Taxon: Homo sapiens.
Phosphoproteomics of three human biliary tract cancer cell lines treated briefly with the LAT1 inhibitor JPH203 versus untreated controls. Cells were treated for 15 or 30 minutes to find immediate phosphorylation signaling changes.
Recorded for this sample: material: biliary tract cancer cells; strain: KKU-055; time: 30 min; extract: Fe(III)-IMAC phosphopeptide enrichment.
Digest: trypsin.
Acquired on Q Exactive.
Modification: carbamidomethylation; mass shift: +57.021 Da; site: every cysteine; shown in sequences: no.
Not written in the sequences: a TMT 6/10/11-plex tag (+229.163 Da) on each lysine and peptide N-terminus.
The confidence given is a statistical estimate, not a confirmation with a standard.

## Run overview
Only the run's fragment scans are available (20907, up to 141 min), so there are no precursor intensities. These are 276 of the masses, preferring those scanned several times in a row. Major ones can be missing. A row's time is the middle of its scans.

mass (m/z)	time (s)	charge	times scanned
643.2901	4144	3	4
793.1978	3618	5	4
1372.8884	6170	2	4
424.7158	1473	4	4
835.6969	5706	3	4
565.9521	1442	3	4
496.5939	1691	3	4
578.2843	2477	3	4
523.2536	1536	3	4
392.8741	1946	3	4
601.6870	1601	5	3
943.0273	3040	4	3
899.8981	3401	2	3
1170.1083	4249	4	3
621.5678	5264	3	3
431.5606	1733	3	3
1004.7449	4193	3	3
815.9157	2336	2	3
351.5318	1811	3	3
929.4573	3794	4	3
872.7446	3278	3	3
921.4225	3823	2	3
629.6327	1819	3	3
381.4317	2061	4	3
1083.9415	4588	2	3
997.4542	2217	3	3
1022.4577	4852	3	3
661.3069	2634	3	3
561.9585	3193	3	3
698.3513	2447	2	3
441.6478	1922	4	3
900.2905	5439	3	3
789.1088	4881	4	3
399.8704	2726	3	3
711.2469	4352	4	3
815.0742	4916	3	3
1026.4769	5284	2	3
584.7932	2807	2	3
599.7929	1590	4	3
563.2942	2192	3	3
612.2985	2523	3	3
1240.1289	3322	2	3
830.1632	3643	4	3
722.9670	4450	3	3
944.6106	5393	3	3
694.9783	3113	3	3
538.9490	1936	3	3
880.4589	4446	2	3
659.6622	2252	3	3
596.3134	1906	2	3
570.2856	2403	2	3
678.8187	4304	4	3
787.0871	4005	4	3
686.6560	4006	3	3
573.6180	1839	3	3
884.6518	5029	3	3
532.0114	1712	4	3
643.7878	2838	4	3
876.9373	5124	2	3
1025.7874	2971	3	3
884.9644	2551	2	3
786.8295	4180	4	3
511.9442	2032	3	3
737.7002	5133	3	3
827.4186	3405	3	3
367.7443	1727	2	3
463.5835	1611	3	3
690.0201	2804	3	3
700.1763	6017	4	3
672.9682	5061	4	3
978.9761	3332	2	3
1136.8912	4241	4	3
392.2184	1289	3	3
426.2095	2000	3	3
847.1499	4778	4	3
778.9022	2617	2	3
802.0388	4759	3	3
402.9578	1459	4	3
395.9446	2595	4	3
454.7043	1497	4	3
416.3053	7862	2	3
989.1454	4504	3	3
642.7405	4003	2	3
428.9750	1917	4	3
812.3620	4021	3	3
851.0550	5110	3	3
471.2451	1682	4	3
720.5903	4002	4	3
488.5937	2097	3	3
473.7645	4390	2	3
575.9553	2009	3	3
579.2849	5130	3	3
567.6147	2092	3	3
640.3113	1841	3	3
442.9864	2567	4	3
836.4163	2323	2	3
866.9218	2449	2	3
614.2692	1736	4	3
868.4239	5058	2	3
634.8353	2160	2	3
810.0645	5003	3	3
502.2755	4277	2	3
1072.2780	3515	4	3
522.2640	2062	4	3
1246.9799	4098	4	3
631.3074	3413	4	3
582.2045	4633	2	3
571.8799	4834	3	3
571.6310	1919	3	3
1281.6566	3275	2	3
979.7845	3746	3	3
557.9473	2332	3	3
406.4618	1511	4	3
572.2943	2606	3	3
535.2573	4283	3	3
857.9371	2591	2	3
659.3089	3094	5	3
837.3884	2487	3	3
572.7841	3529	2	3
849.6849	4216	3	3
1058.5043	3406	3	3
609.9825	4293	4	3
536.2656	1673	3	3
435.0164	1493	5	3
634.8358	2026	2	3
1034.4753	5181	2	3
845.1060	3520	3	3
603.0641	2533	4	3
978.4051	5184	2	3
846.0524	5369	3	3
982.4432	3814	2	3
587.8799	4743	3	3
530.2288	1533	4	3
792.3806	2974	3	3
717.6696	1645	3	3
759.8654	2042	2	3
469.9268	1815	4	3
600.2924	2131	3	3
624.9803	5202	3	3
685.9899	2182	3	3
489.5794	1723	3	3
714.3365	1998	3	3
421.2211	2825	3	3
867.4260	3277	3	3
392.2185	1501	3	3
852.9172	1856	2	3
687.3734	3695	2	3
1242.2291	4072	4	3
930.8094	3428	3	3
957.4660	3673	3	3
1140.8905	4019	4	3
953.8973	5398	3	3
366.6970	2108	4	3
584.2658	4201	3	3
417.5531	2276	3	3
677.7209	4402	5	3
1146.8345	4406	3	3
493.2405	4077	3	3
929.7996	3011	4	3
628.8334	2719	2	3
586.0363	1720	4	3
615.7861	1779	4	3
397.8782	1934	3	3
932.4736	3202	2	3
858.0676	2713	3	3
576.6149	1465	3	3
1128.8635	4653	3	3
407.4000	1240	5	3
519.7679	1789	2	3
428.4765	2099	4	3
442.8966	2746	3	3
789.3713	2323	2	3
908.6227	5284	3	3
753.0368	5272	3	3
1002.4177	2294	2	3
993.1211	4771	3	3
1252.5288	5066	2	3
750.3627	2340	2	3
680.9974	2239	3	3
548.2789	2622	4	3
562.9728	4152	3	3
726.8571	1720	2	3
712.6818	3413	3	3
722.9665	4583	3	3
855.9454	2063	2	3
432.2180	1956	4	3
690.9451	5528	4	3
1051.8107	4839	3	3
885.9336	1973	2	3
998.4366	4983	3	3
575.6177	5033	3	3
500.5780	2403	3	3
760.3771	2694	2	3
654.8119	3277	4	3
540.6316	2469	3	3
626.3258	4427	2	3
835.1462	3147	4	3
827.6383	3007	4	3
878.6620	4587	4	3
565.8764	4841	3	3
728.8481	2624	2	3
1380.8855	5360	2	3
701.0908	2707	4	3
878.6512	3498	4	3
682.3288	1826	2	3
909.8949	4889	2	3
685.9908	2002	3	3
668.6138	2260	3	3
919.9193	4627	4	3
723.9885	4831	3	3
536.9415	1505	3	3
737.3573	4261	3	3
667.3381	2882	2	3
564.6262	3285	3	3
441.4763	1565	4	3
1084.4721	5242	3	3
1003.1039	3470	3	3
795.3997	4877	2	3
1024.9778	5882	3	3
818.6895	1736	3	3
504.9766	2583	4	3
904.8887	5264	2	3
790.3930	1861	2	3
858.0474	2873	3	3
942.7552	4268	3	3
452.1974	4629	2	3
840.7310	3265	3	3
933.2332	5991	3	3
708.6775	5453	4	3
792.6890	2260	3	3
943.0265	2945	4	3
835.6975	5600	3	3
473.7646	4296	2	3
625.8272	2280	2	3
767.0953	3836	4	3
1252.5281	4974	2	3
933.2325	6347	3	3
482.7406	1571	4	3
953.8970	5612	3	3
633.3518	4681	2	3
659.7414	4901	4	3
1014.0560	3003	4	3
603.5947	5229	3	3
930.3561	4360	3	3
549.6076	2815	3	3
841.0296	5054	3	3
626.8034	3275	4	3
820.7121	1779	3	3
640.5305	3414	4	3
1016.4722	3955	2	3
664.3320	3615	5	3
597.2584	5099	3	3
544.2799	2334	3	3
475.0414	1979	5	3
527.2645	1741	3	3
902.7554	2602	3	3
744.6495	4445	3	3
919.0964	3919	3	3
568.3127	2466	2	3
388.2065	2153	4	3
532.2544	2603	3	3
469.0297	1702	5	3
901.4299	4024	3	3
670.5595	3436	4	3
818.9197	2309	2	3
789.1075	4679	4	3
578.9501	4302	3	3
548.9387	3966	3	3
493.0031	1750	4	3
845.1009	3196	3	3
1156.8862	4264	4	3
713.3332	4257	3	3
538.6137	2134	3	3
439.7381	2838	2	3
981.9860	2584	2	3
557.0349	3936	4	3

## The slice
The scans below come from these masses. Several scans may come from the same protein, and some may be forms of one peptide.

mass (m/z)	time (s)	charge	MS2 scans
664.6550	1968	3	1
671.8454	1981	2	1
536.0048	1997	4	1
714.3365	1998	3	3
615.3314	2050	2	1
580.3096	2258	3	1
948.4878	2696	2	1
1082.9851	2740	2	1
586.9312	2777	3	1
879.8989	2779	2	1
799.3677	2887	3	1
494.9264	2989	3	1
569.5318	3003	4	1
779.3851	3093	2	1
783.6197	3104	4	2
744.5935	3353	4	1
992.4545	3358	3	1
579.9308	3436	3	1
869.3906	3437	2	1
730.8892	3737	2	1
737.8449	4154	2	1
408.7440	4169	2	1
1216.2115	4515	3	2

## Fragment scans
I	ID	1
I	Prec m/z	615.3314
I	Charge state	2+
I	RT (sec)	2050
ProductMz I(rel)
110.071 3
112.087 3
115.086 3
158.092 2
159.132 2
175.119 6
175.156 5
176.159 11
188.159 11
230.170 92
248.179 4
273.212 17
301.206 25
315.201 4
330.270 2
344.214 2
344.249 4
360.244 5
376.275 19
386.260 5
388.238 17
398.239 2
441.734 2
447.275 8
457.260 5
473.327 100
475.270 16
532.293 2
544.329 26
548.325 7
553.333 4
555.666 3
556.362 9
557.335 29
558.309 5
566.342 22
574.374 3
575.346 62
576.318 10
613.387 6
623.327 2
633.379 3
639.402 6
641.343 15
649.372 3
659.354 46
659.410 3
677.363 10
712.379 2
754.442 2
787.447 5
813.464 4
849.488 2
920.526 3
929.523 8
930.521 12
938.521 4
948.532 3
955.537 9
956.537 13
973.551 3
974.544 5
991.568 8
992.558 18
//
Shortlist:
- ASSTT[+79.9663]PK [90%]
- ASST[+79.9663]TPK [5%]
Positional isomers that this scan does not fully resolve.
Fragment matches for the leading candidate: 473.327 -> y2, 230.170 -> tag ion, 659.354 -> b5-H3PO4, 301.206 -> b1, 566.342 -> p-H3PO4 2+, 376.275 -> y1, 273.212 -> a1, 388.238 -> b2, 475.270 -> b3, 576.318 -> b4, 556.362 -> y3-H3PO4, 447.275 -> a3, 548.325 -> a4, 457.260 -> b3-H2O, 360.244 -> a2, 558.309 -> b4-H2O

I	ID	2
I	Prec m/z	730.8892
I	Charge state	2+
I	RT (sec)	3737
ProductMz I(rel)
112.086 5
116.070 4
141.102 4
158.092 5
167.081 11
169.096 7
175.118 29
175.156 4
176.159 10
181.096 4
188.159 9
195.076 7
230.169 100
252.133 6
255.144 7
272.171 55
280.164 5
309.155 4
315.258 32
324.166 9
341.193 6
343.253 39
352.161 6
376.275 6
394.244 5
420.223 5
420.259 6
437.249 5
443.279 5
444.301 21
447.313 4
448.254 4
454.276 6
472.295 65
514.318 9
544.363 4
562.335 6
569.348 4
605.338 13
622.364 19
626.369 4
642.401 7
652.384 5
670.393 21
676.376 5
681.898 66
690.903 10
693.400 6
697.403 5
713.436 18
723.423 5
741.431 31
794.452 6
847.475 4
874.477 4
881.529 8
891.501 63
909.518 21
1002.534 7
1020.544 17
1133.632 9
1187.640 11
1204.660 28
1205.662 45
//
Shortlist:
- LEPTAPALS[+79.9663]PR [99%]
Fragment matches: 230.169 -> tag ion, 681.898 -> p-H3PO4 2+, 472.295 -> b2, 272.171 -> y2, 343.253 -> b1, 315.258 -> a1, 741.431 -> b5, 175.118 -> y1, 444.301 -> a2, 670.393 -> b4, 909.518 -> b7, 622.364 -> y6-H3PO4, 713.436 -> a5, 1020.544 -> y10-H3PO4, 881.529 -> a7, 169.096 -> AP internal, 642.401 -> a4, 255.144 -> y2-NH3, 454.276 -> y4-H3PO4, 794.452 -> y8-H3PO4, 341.193 -> y3-H3PO4, 693.400 -> y7-H3PO4, 352.161 -> y6-NH3 2+, 158.092 -> y1-NH3, 723.423 -> b5-H2O, 112.086 -> imm R-NH3, 652.384 -> b4-H2O, 569.348 -> b3, 141.102 -> AP-CO internal

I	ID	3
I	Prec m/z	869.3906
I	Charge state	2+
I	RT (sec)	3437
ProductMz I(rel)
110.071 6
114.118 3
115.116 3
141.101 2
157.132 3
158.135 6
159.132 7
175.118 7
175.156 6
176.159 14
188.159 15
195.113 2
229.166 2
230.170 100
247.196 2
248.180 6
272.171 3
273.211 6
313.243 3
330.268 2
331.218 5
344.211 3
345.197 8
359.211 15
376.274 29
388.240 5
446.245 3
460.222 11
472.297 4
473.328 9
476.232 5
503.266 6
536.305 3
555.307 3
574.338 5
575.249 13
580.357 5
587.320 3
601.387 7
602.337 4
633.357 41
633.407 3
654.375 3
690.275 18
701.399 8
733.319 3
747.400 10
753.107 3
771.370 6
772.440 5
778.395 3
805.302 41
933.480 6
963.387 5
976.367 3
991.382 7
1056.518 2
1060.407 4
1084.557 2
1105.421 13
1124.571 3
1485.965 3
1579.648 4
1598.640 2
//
Shortlist:
- DDDDDWNPCK [99%]
Fragment matches: 230.170 -> tag ion, 805.302 -> b5, 633.357 -> y3, 376.274 -> y1, 690.275 -> b4, 575.249 -> b3, 1105.421 -> b7, 460.222 -> b2, 747.400 -> y4, 345.197 -> b1, 991.382 -> b6, 933.480 -> y5, 963.387 -> a6, 536.305 -> y2

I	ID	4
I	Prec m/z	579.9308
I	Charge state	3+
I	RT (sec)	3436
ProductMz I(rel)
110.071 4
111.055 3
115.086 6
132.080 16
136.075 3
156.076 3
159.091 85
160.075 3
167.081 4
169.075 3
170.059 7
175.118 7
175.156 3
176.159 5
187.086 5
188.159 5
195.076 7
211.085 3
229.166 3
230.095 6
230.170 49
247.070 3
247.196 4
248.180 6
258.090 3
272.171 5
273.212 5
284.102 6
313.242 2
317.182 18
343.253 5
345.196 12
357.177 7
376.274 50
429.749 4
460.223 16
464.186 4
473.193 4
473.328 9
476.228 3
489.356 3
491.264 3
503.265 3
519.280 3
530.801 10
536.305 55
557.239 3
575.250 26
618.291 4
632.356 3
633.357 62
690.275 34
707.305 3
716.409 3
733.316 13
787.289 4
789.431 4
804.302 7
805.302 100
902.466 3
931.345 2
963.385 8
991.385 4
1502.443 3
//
Same neutral mass as scan 3, at another charge and at about the same time. The peaks in common include scan 3's b2, b3, b4, b5, b6, y1, y2 and y3.
Shortlist:
- DDDDDWNPCK [99%]
Fragment matches: 805.302 -> b5, 159.091 -> imm W, 633.357 -> y3, 536.305 -> y2, 376.274 -> y1, 230.170 -> tag ion, 690.275 -> b4, 575.250 -> b3, 317.182 -> y3 2+, 460.223 -> b2, 345.196 -> b1, 963.385 -> a6, 230.095 -> PC-CO internal, 991.385 -> b6, 787.289 -> b5-H2O, 519.280 -> y2-NH3, 258.090 -> PC internal, 557.239 -> b3-H2O

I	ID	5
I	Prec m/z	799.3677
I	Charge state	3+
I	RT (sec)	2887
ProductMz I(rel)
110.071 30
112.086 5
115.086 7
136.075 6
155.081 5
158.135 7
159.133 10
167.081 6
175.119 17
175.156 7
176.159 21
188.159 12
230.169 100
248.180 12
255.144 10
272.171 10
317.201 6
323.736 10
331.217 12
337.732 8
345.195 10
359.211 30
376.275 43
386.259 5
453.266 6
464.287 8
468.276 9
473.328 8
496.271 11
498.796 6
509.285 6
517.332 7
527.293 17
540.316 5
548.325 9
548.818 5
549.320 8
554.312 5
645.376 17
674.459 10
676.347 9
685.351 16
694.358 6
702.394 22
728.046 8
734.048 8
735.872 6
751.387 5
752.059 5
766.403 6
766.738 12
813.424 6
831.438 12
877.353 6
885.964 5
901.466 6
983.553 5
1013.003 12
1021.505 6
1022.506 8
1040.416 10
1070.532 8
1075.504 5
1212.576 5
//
Shortlist:
- SKPSS[+79.9663]S[+79.9663]EEDEGPGDK [55%]
- SKPS[+79.9663]SS[+79.9663]EEDEGPGDK [35%]
- SKPS[+79.9663]S[+79.9663]SEEDEGPGDK [5%]
Positional isomers that this scan does not fully resolve.
Fragment matches for the leading candidate: 230.169 -> tag ion, 376.275 -> y1, 702.394 -> y5, 645.376 -> y4, 831.438 -> y6, 674.459 -> b2, 548.325 -> y3, 337.732 -> b2 2+, 464.287 -> b5-H3PO4 2+, 813.424 -> y6-H2O, 317.201 -> b1, 386.259 -> b3 2+, 1075.504 -> y8

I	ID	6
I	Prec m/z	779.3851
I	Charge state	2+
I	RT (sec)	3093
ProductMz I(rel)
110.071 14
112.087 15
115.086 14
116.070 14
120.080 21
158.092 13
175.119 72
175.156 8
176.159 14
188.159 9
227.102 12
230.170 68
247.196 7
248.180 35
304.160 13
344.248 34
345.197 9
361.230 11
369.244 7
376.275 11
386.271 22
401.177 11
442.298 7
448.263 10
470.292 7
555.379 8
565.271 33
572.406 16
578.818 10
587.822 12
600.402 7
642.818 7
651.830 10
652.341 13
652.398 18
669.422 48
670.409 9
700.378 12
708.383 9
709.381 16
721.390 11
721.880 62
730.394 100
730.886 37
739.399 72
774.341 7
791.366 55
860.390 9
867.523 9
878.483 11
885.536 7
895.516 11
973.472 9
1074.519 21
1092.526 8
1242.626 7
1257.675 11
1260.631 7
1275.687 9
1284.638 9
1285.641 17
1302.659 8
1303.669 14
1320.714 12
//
Shortlist:
- RTLS[+79.9663]PEFNER [99%]
Fragment matches: 730.394 -> p-H3PO4 2+, 175.119 -> y1, 230.170 -> tag ion, 791.366 -> y6, 669.422 -> b4-H3PO4, 565.271 -> y4, 386.271 -> b1, 120.080 -> imm F, 1074.519 -> y9-H3PO4, 572.406 -> a3, 112.087 -> imm R-NH3, 304.160 -> y2, 158.092 -> y1-NH3, 227.102 -> PE internal, 895.516 -> b6-H3PO4, 401.177 -> y3-NH3, 448.263 -> b6-H3PO4 2+, 578.818 -> b8-H3PO4 2+, 860.390 -> y7-H3PO4, 973.472 -> y8-H3PO4, 600.402 -> b3, 774.341 -> y6-NH3, 470.292 -> b2-NH3

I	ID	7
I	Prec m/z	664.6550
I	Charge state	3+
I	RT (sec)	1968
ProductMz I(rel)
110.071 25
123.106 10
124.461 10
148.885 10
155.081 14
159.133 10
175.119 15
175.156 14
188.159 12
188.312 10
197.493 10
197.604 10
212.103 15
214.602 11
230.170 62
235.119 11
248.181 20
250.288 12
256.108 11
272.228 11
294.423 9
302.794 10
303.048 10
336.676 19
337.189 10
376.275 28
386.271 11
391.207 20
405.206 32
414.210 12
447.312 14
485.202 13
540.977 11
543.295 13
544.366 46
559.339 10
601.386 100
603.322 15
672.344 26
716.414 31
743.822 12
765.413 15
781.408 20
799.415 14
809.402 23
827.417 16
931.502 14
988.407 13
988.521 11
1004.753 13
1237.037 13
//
Shortlist:
- RGCS[+79.9663]HPGGSADGPAK [99%]
Fragment matches: 601.386 -> y4, 230.170 -> tag ion, 544.366 -> y3, 405.206 -> b5-H3PO4 2+, 716.414 -> y5, 376.275 -> y1, 672.344 -> b4-H3PO4, 110.071 -> imm H, 809.402 -> b5-H3PO4, 336.676 -> b4-H3PO4 2+, 212.103 -> PGG internal, 603.322 -> b3, 447.312 -> y2, 155.081 -> PG internal, 931.502 -> y8, 543.295 -> y10 2+, 485.202 -> PGGSAD internal, 235.119 -> HP internal, 988.521 -> y9, 386.271 -> b1

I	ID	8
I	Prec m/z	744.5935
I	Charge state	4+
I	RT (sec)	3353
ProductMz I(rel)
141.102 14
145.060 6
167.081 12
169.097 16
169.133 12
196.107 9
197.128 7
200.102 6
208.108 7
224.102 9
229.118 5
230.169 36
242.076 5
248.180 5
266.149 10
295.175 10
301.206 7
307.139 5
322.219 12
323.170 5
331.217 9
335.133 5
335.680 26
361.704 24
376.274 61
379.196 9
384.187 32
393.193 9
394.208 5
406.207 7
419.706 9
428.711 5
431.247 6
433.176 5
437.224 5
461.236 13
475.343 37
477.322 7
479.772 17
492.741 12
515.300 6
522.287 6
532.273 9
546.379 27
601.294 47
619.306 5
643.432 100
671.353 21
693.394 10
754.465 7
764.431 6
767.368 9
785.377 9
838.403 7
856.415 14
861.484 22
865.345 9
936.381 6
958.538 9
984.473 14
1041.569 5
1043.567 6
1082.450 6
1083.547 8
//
Shortlist:
- ACAS[+79.9663]PSAQVEGS[+79.9663]PVAGSDGSQPAVK [80%]
- ACAS[+79.9663]PSAQVEGSPVAGS[+79.9663]DGSQPAVK [10%]
Positional isomers that this scan does not fully resolve.
Fragment matches for the leading candidate: 643.432 -> y4, 376.274 -> y1, 601.294 -> b4-H3PO4, 475.343 -> y2, 230.169 -> tag ion, 384.187 -> PSAQ internal, 546.379 -> y3, 169.097 -> PA internal, 984.473 -> b8-H3PO4, 856.415 -> b7-H3PO4, 141.102 -> PA-CO internal, 461.236 -> b2, 322.219 -> y4 2+, 169.133 -> PV-CO internal, 785.377 -> b6-H3PO4, 532.273 -> b3, 865.345 -> b6-H2O, 1083.547 -> b9-H3PO4, 754.465 -> y5-NH3, 301.206 -> b1, 197.128 -> PV internal, 145.060 -> GS internal, 936.381 -> b7-H2O, 1082.450 -> b8, 200.102 -> AQ internal, 229.118 -> VE internal

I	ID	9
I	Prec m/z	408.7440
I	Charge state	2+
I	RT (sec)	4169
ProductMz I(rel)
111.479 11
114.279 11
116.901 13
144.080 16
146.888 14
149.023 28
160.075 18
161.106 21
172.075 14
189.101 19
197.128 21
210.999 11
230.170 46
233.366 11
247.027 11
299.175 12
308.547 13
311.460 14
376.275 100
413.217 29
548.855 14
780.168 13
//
Shortlist: not identified

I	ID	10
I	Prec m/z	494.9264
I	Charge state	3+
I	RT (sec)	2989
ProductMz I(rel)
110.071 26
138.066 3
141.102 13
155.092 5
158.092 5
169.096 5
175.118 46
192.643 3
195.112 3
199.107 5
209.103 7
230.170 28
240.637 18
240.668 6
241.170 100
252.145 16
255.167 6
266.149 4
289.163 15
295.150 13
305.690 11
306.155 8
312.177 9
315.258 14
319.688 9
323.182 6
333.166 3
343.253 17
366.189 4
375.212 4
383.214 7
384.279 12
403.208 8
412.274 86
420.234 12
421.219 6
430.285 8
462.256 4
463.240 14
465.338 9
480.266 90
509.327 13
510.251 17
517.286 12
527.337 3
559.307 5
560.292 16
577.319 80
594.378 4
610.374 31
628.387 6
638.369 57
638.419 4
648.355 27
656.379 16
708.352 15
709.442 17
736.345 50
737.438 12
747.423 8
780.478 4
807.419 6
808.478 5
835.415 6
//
Shortlist:
- LS[+79.9663]PEVAPPAHR [99%]
Fragment matches: 480.266 -> y4, 412.274 -> b2-H3PO4, 577.319 -> y5, 638.369 -> b4-H3PO4, 736.345 -> b4, 175.118 -> y1, 230.170 -> tag ion, 648.355 -> y6, 110.071 -> imm H, 240.637 -> y4 2+, 510.251 -> b2, 343.253 -> b1, 560.292 -> y5-NH3, 289.163 -> y5 2+, 708.352 -> a4, 463.240 -> y4-NH3, 315.258 -> a1, 509.327 -> b3-H3PO4, 141.102 -> AP-CO internal, 295.150 -> y2-NH3, 737.438 -> b5-H3PO4, 312.177 -> y2, 306.155 -> PAH internal, 747.423 -> y7, 403.208 -> PPAH internal, 383.214 -> y3, 209.103 -> AH internal, 835.415 -> b5, 807.419 -> a5, 158.092 -> y1-NH3, 808.478 -> b6-H3PO4, 169.096 -> AP internal, 462.256 -> y4-H2O, 266.149 -> APP internal, 366.189 -> y3-NH3, 195.112 -> PP internal

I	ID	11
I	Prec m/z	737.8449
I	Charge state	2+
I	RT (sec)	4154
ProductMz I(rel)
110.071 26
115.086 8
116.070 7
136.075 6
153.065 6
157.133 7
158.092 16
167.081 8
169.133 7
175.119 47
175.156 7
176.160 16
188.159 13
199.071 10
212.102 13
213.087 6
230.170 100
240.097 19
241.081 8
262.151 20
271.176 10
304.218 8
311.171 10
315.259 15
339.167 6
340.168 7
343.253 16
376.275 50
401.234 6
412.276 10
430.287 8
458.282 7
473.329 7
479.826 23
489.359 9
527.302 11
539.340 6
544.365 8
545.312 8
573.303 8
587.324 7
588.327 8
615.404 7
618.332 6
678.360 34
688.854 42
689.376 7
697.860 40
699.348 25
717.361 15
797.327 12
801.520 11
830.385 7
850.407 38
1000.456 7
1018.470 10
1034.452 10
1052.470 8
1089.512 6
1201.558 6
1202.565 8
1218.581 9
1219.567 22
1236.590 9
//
Shortlist:
- LS[+79.9663]DGDMTSALR [99%]
Fragment matches: 230.170 -> tag ion, 175.119 -> y1, 688.854 -> p-H3PO4 2+, 850.407 -> y8, 678.360 -> y6, 699.348 -> b5-H3PO4, 343.253 -> b1, 158.092 -> y1-NH3, 315.259 -> a1, 797.327 -> b5, 527.302 -> b3-H3PO4, 271.176 -> y2-NH3, 412.276 -> b2-H3PO4, 1034.452 -> y10-H3PO4, 1018.470 -> b8-H3PO4, 830.385 -> b6-H3PO4, 1089.512 -> b9-H3PO4

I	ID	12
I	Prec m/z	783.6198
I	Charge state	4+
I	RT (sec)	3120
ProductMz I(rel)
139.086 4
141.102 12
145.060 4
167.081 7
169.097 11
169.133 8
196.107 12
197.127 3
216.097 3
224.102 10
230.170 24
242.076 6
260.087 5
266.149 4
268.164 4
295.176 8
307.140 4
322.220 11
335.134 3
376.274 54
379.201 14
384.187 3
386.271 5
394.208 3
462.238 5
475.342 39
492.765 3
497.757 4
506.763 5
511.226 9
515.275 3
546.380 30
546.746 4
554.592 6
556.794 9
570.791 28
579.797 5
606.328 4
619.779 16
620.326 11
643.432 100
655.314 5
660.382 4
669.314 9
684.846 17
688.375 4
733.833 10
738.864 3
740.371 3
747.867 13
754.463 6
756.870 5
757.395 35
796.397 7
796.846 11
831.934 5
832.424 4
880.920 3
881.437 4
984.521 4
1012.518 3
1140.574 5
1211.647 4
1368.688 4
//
Shortlist:
- RACAS[+79.9663]PSAQVEGSPVAGS[+79.9663]DGSQPAVK [35%]
- RACAS[+79.9663]PSAQVEGS[+79.9663]PVAGSDGSQPAVK [35%]
- RACAS[+79.9663]PSAQVEGSPVAGSDGS[+79.9663]QPAVK [15%]
Positional isomers that this scan does not fully resolve.
Fragment matches for the leading candidate: 643.432 -> y4, 376.274 -> y1, 475.342 -> y2, 757.395 -> b5-H3PO4, 546.380 -> y3, 570.791 -> b9-H3PO4 2+, 230.170 -> tag ion, 684.846 -> b11-H3PO4 2+, 619.779 -> b9 2+, 379.201 -> b5-H3PO4 2+, 141.102 -> PA-CO internal, 169.097 -> PA internal, 322.220 -> y4 2+, 620.326 -> b10-H3PO4 2+, 733.833 -> b11 2+, 511.226 -> b7-H2O 2+, 669.314 -> b10 2+, 169.133 -> PV-CO internal, 754.463 -> y5-NH3, 242.076 -> DGS-H2O internal, 260.087 -> DGS internal, 756.870 -> b13-H3PO4 2+, 1140.574 -> b9-H3PO4, 386.271 -> b1, 506.763 -> b8-H3PO4 2+, 660.382 -> a4, 145.060 -> GS internal, 688.375 -> b4, 268.164 -> PVA internal, 1368.688 -> b11-H3PO4, 546.746 -> b8-H2O 2+, 1012.518 -> b8-H3PO4, 197.127 -> PV internal, 216.097 -> SQ internal, 384.187 -> PSAQ internal

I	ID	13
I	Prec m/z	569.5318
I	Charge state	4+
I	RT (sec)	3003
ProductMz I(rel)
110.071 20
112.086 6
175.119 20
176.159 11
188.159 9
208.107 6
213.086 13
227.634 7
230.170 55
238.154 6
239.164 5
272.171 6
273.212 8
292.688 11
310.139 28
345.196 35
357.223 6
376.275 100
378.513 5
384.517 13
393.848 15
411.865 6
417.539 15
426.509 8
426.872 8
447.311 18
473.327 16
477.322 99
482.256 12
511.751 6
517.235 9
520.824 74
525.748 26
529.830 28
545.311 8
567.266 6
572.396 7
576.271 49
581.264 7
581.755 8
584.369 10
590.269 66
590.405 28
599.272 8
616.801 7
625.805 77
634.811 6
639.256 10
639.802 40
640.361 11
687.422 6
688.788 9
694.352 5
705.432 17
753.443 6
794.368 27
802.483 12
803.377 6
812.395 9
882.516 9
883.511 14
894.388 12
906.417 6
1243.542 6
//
Shortlist:
- DHS[+79.9663]NNDREVPPDLTK [99%]
Fragment matches: 376.275 -> y1, 477.322 -> y2, 590.269 -> b8-H3PO4 2+, 230.170 -> tag ion, 639.802 -> b9-H3PO4 2+, 345.196 -> b1, 310.139 -> PPD internal, 590.405 -> y3, 794.368 -> b12-H3PO4 2+, 525.748 -> b7-H3PO4 2+, 110.071 -> imm H, 705.432 -> y4, 213.086 -> PD internal, 894.388 -> b6-H3PO4, 482.256 -> b2, 802.483 -> y5, 639.256 -> b8 2+, 882.516 -> y6-NH3, 688.788 -> b9 2+, 426.509 -> b8 3+, 572.396 -> y3-H2O, 687.422 -> y4-H2O, 112.086 -> imm R-NH3, 239.164 -> y2 2+

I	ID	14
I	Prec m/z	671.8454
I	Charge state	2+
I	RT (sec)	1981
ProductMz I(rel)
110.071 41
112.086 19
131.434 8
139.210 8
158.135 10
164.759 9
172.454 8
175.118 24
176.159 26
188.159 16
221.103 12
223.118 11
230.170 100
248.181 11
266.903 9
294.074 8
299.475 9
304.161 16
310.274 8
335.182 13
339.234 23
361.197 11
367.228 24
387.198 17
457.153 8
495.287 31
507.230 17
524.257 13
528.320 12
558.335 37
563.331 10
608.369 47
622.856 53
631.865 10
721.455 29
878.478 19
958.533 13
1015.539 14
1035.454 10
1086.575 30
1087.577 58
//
Shortlist:
- HQLIHT[+79.9663]RE [50%]
- HQIIHT[+79.9663]RE [50%]
The I/L forms fit the peaks equally well.
Fragment matches for the leading candidate: 230.170 -> tag ion, 622.856 -> p-H3PO4 2+, 608.369 -> b3, 110.071 -> imm H, 495.287 -> b2, 721.455 -> b4, 367.228 -> b1, 339.234 -> a1, 112.086 -> imm R-NH3, 878.478 -> y7-H3PO4, 387.198 -> y3-H3PO4, 304.161 -> y2, 524.257 -> y4-H3PO4

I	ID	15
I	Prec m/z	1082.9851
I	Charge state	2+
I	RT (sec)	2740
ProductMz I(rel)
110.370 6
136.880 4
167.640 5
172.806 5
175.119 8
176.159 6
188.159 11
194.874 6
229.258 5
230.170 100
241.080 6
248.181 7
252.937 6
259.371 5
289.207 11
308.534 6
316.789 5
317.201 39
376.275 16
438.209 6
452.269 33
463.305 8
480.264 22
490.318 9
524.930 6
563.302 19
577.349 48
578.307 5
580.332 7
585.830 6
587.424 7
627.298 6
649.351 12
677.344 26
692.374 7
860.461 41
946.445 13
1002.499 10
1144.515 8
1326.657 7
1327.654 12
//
Shortlist:
- SYM[+15.9949]NPGDQS[+79.9663]PADSNK [99%]
Fragment matches: 230.170 -> tag ion, 577.349 -> y3, 860.461 -> y6, 317.201 -> b1, 452.269 -> a2, 677.344 -> b4-CH4SO, 480.264 -> b2, 563.302 -> b3-CH4SO, 376.275 -> y1, 946.445 -> b7-CH4SO, 289.207 -> a1, 490.318 -> y2, 692.374 -> y4, 627.298 -> b3

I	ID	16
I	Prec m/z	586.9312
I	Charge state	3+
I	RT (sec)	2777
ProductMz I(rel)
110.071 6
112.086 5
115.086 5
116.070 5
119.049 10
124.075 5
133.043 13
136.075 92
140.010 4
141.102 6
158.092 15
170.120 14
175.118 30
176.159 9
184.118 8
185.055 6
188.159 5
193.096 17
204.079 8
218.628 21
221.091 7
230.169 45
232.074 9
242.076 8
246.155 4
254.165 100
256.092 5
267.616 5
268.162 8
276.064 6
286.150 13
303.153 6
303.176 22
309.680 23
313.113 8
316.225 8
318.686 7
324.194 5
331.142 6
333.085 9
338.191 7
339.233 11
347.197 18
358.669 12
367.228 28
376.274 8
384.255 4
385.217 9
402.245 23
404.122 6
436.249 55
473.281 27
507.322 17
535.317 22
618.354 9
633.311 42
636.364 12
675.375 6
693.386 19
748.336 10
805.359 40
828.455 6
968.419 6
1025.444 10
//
Shortlist:
- HS[+79.9663]VTGYGDCAVGAR [99%]
Fragment matches: 136.075 -> imm Y, 436.249 -> b2-H3PO4, 230.169 -> tag ion, 633.311 -> y6, 805.359 -> y8, 175.118 -> y1, 367.228 -> b1, 473.281 -> y5, 402.245 -> y4, 303.176 -> y3, 535.317 -> b3-H3PO4, 218.628 -> b2-H3PO4 2+, 693.386 -> b5-H3PO4, 347.197 -> b5-H3PO4 2+, 193.096 -> GY-CO internal, 158.092 -> y1-NH3, 286.150 -> y3-NH3, 133.043 -> imm C(cam), 358.669 -> b4-H2O 2+, 636.364 -> b4-H3PO4, 339.233 -> a1, 748.336 -> y7, 1025.444 -> y10, 385.217 -> y4-NH3, 333.085 -> GDC internal, 232.074 -> CA internal, 184.118 -> b1 2+, 204.079 -> CA-CO internal, 268.162 -> b3-H3PO4 2+, 318.686 -> b4-H3PO4 2+, 221.091 -> GY internal, 968.419 -> y9, 404.122 -> GDCA internal, 110.071 -> imm H, 276.064 -> DC internal, 331.142 -> CAV internal, 112.086 -> imm R-NH3, 267.616 -> b2 2+, 246.155 -> y2

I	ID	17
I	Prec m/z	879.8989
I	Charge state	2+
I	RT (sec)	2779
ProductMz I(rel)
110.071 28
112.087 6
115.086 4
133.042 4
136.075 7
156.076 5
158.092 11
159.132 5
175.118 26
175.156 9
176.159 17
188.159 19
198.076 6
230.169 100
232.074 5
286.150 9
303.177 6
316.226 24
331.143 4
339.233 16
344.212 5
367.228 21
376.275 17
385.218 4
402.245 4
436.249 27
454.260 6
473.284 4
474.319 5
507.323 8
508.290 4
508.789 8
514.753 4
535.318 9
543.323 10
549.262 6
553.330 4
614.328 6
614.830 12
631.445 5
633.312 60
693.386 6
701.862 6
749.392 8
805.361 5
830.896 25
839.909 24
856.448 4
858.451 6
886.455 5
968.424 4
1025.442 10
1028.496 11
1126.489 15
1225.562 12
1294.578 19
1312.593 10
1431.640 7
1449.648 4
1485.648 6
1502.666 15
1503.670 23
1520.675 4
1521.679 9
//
The same neutral mass as scan 16, in a different charge state and at about the same time. Recurring here: that scan's y1, y3, y4, y5, y6, y8, y9 and y10.
Shortlist:
- HS[+79.9663]VTGYGDCAVGAR [90%]
- HSVT[+79.9663]GYGDCAVGAR [10%]
Positional isomers that this scan does not fully resolve.
Fragment matches for the leading candidate: 230.169 -> tag ion, 633.312 -> y6, 110.071 -> imm H, 436.249 -> b2-H3PO4, 175.118 -> y1, 830.896 -> p-H3PO4 2+, 367.228 -> b1, 1294.578 -> y13-H3PO4, 339.233 -> a1, 1225.562 -> y12, 1028.496 -> b8-H3PO4, 158.092 -> y1-NH3, 1025.442 -> y10, 286.150 -> y3-NH3, 535.318 -> b3-H3PO4, 136.075 -> imm Y, 112.087 -> imm R-NH3, 693.386 -> b5-H3PO4, 303.177 -> y3, 232.074 -> CA internal, 805.361 -> y8, 473.284 -> y5, 514.753 -> b8-H3PO4 2+, 133.042 -> imm C(cam), 331.143 -> CAV internal, 385.218 -> y4-NH3, 402.245 -> y4, 968.424 -> y9, 856.448 -> b6-H3PO4

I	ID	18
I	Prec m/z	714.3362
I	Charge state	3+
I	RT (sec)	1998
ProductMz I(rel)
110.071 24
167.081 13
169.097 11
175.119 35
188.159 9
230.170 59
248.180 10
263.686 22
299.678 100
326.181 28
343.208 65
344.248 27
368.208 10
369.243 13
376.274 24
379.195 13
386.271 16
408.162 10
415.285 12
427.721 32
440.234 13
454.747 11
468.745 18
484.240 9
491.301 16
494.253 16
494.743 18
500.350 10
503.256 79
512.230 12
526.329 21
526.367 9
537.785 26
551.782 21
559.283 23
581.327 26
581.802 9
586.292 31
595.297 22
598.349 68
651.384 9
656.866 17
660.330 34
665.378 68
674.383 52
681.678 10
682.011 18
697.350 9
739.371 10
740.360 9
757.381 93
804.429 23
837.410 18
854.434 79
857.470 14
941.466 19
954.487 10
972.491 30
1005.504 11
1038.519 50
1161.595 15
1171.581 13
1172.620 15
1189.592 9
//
Shortlist:
- RPDHSGGS[+79.9663]PSPPTSEPAR [99%]
Fragment matches: 299.678 -> b3 2+, 757.381 -> y7, 503.256 -> b8-H3PO4 2+, 854.434 -> y8, 598.349 -> b3, 343.208 -> y3, 230.170 -> tag ion, 1038.519 -> y10, 175.119 -> y1, 660.330 -> y6, 427.721 -> y8 2+, 326.181 -> y3-NH3, 581.327 -> b3-NH3, 110.071 -> imm H, 804.429 -> b5-H2O, 559.283 -> y5, 595.297 -> b10-H3PO4 2+, 551.782 -> b9-H3PO4 2+, 941.466 -> y9, 682.011 -> p-H3PO4 3+ isotope, 837.410 -> y8-NH3, 468.745 -> b7 2+, 386.271 -> b1, 440.234 -> b6 2+, 379.195 -> y7 2+, 512.230 -> PPTSE internal, 1005.504 -> b8-H3PO4, 169.097 -> PA internal, 739.371 -> y7-H2O, 681.678 -> p-H3PO4 3+, 368.208 -> b4 2+, 1189.592 -> b10-H3PO4, 740.360 -> y7-NH3

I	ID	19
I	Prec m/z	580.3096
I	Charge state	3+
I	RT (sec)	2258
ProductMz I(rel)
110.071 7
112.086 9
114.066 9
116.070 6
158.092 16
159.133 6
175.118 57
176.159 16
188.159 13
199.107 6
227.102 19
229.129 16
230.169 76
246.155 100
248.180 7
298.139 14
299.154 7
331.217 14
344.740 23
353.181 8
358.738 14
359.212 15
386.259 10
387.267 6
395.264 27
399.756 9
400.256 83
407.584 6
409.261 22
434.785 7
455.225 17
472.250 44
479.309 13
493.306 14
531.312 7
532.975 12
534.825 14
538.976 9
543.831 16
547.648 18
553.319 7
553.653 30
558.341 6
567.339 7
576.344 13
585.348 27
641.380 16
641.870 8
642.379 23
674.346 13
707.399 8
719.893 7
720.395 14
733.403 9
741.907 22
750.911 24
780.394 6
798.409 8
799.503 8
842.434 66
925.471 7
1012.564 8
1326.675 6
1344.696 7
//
Shortlist:
- EKT[+79.9663]PATTPEAR [99%]
Fragment matches: 246.155 -> y2, 400.256 -> b3-H3PO4 2+, 230.169 -> tag ion, 842.434 -> y8, 175.118 -> y1, 472.250 -> y4, 585.348 -> b7-H3PO4 2+, 227.102 -> PE internal, 547.648 -> p-H3PO4 3+, 455.225 -> y4-NH3, 229.129 -> y2-NH3, 158.092 -> y1-NH3, 359.212 -> b1, 358.738 -> b2 2+, 298.139 -> PEA internal, 331.217 -> a1, 534.825 -> b6-H3PO4 2+, 674.346 -> y6, 112.086 -> imm R-NH3, 799.503 -> b3-H3PO4, 641.870 -> y10-H3PO4 2+, 925.471 -> y9-H3PO4, 199.107 -> TP internal

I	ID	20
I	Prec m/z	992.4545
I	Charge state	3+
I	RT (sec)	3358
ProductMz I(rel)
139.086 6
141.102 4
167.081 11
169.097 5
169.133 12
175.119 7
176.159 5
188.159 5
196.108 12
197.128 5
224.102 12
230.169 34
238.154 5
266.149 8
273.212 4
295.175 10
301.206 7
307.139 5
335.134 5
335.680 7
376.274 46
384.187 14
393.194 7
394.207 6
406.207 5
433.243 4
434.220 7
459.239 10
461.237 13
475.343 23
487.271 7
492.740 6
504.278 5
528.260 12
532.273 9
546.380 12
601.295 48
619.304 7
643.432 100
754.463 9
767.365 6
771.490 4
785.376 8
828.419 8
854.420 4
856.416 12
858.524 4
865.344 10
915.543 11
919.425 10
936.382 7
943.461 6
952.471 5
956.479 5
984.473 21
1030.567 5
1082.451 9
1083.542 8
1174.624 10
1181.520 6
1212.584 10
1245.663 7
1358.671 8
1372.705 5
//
Shortlist:
- ACAS[+79.9663]PSAQVEGS[+79.9663]PVAGSDGSQPAVK [90%]
- ACASPS[+79.9663]AQVEGS[+79.9663]PVAGSDGSQPAVK [5%]
Positional isomers that this scan does not fully resolve.
Fragment matches for the leading candidate: 643.432 -> y4, 601.295 -> b4-H3PO4, 376.274 -> y1, 230.169 -> tag ion, 475.343 -> y2, 984.473 -> b8-H3PO4, 384.187 -> PSAQ internal, 461.237 -> b2, 169.133 -> PV-CO internal, 546.380 -> y3, 856.416 -> b7-H3PO4, 915.543 -> y7, 865.344 -> b6-H2O, 1212.584 -> b10-H3PO4, 1174.624 -> y10, 532.273 -> b3, 754.463 -> y5-NH3, 1082.451 -> b8, 785.376 -> b6-H3PO4, 1083.542 -> b9-H3PO4, 301.206 -> b1, 936.382 -> b7-H2O, 1245.663 -> y11, 1181.520 -> b9, 197.128 -> PV internal, 504.278 -> a3, 169.097 -> PA internal, 1030.567 -> y8, 141.102 -> PA-CO internal, 433.243 -> a2, 858.524 -> y6, 771.490 -> y5, 273.212 -> a1

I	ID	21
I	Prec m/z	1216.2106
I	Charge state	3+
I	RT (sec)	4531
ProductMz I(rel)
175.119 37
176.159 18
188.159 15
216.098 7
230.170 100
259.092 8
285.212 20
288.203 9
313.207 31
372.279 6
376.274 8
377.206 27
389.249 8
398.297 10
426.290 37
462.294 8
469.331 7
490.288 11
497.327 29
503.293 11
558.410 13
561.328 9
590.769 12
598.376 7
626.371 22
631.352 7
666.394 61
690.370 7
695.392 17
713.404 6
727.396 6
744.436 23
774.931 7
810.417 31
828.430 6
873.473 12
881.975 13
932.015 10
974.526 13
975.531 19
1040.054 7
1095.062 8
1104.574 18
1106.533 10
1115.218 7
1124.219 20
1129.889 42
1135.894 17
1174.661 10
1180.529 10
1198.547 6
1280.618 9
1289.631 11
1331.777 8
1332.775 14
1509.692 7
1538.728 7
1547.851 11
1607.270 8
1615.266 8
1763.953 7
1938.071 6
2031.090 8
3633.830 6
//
Shortlist:
- M[+15.9949]LAES[+79.9663]DESGDEES[+79.9663]VSQTDKTELQNTLR [75%]
- M[+15.9949]LAES[+79.9663]DES[+79.9663]GDEESVSQTDKTELQNTLR [10%]
- M[+15.9949]LAES[+79.9663]DESGDEESVS[+79.9663]QTDKTELQNTLR [5%]
Positional isomers that this scan does not fully resolve.
Fragment matches for the leading candidate: 230.170 -> tag ion, 666.394 -> y9 2+, 175.119 -> y1, 426.290 -> b2-CH4SO, 497.327 -> b3-CH4SO, 377.206 -> b1, 744.436 -> y6, 626.371 -> b4-CH4SO, 974.526 -> y8, 881.975 -> y13 2+, 873.473 -> y7, 490.288 -> b2, 1547.851 -> y11, 503.293 -> y4, 288.203 -> y2, 561.328 -> b3, 462.294 -> a2, 389.249 -> y3, 1331.777 -> y9, 1095.062 -> y17-H3PO4 2+, 631.352 -> y5, 690.370 -> b4

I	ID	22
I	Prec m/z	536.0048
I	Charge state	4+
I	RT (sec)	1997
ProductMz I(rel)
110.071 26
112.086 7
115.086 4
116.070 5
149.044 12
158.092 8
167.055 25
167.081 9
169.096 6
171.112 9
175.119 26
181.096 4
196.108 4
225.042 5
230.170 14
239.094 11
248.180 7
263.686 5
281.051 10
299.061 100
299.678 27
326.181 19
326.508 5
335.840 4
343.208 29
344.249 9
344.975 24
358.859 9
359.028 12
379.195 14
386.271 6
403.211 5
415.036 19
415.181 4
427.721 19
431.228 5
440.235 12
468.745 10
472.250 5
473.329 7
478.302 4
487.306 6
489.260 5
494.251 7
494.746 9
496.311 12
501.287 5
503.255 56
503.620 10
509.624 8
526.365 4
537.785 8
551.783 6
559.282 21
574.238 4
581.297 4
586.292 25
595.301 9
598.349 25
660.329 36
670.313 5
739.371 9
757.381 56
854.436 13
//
The same neutral mass as scan 18, in a different charge state and at about the same time. The peaks in common include that scan's y1, y3, y5, y6, y7, y7 2+, y8 and y8 2+.
Shortlist:
- RPDHSGGS[+79.9663]PSPPTSEPAR [95%]
Fragment matches: 503.255 -> b8-H3PO4 2+, 757.381 -> y7, 660.329 -> y6, 343.208 -> y3, 299.678 -> b3 2+, 175.119 -> y1, 110.071 -> imm H, 598.349 -> b3, 559.282 -> y5, 326.181 -> y3-NH3, 427.721 -> y8 2+, 379.195 -> y7 2+, 230.170 -> tag ion, 854.436 -> y8, 440.235 -> b6 2+, 468.745 -> b7 2+, 595.301 -> b10-H3PO4 2+, 739.371 -> y7-H2O, 158.092 -> y1-NH3, 112.086 -> imm R-NH3, 169.096 -> PA internal, 386.271 -> b1, 551.783 -> b9-H3PO4 2+, 472.250 -> y4, 431.228 -> b6-H2O 2+, 403.211 -> b5-NH3 2+, 415.181 -> PTSE internal

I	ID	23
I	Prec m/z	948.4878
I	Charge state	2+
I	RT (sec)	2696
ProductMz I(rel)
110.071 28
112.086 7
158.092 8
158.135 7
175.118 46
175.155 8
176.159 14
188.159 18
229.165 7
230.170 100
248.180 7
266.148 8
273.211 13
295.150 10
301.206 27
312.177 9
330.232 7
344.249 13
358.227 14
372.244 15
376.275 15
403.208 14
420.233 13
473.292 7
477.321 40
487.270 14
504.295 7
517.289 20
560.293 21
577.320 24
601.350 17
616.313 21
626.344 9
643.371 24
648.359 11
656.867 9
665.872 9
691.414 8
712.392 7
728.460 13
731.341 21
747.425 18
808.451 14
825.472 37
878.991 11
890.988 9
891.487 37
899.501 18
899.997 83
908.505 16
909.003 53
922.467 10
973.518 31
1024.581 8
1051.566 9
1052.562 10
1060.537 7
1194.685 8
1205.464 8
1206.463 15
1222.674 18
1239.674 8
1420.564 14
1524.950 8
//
Relative to scan 10, this peptide measures about 413.20 Da heavier. Recurring here: scan 10's y1, y2, y5, y6 and y7.
Shortlist:
- QERLS[+79.9663]PEVAPPAHR [99%]
Fragment matches: 230.170 -> tag ion, 175.118 -> y1, 825.472 -> b5-H3PO4, 973.518 -> y9, 110.071 -> imm H, 577.320 -> y5, 643.371 -> b3, 560.293 -> y5-NH3, 747.425 -> y7, 899.501 -> p-H3PO4 2+, 403.208 -> PPAH internal, 358.227 -> b1, 487.270 -> b2, 648.359 -> y6, 295.150 -> y2-NH3, 1052.562 -> b7-H3PO4 isotope, 312.177 -> y2, 626.344 -> b3-NH3, 1051.566 -> b7-H3PO4, 158.092 -> y1-NH3, 266.148 -> APP internal, 112.086 -> imm R-NH3, 330.232 -> a1

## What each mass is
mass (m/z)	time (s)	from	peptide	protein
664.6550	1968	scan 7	RGCS[+79.9663]HPGGSADGPAK	XPC
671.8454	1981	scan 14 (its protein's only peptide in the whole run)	HQLIHT[+79.9663]RE (I or L uncertain)	ZNF716 (or a close relative) (rests on one peptide)
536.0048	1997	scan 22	RPDHSGGS[+79.9663]PSPPTSEPAR	SNIP1
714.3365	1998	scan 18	RPDHSGGS[+79.9663]PSPPTSEPAR	SNIP1
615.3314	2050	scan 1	ASSTT[+79.9663]PK (site uncertain)	THOC2
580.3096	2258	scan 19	EKT[+79.9663]PATTPEAR	THOC2
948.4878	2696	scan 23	QERLS[+79.9663]PEVAPPAHR	SNIP1
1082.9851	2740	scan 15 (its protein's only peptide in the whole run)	SYM[+15.9949]NPGDQS[+79.9663]PADSNK	TFAP2C (rests on one peptide)
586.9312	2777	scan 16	HS[+79.9663]VTGYGDCAVGAR	AJUBA
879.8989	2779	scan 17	HS[+79.9663]VTGYGDCAVGAR (site uncertain)	AJUBA
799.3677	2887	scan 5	SKPSS[+79.9663]S[+79.9663]EEDEGPGDK (site uncertain)	XPC
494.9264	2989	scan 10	LS[+79.9663]PEVAPPAHR	SNIP1
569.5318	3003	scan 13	DHS[+79.9663]NNDREVPPDLTK	THOC2
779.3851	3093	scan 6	RTLS[+79.9663]PEFNER	ESYT1
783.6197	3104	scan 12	RACAS[+79.9663]PSAQVEGSPVAGS[+79.9663]DGSQPAVK (site uncertain)	LRWD1
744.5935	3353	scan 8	ACAS[+79.9663]PSAQVEGS[+79.9663]PVAGSDGSQPAVK (site uncertain)	LRWD1
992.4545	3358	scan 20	ACAS[+79.9663]PSAQVEGS[+79.9663]PVAGSDGSQPAVK (site uncertain)	LRWD1
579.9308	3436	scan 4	DDDDDWNPCK	KPNB1
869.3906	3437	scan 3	DDDDDWNPCK	KPNB1
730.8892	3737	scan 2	LEPTAPALS[+79.9663]PR	AJUBA
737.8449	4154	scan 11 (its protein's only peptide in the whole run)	LS[+79.9663]DGDMTSALR	ATRIP (rests on one peptide)
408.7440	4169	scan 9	unlabelled	-
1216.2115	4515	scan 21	M[+15.9949]LAES[+79.9663]DESGDEES[+79.9663]VSQTDKTELQNTLR (site uncertain)	OSBP

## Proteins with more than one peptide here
- Scans 1, 13 and 19: 3 peptides of THO complex subunit 2 (THOC2, Q8NI27). These scans cover residues 1244-1250, 1283-1293 and 1484-1498 of its 1593 residues.
- Scans 2, 16 and 17: 2 peptides of LIM domain-containing protein ajuba (AJUBA, Q96IF1). These scans cover residues 111-121 and 262-275 of its 538 residues.
- Scans 5 and 7: 2 peptides of DNA repair protein complementing XP-C cells (XPC, Q01831). These scans cover residues 58-72 and 394-408 of its 940 residues.
- Scans 8, 12 and 20: 2 peptides of Leucine-rich repeat and WD repeat-containing protein 1 (LRWD1, Q9UFC0). These scans cover residues 247-272 of its 647 residues.
- Scans 10, 18, 22 and 23: 3 peptides of Smad nuclear-interacting protein 1 (SNIP1, Q8TAD8). These scans cover residues 31-62 of its 396 residues.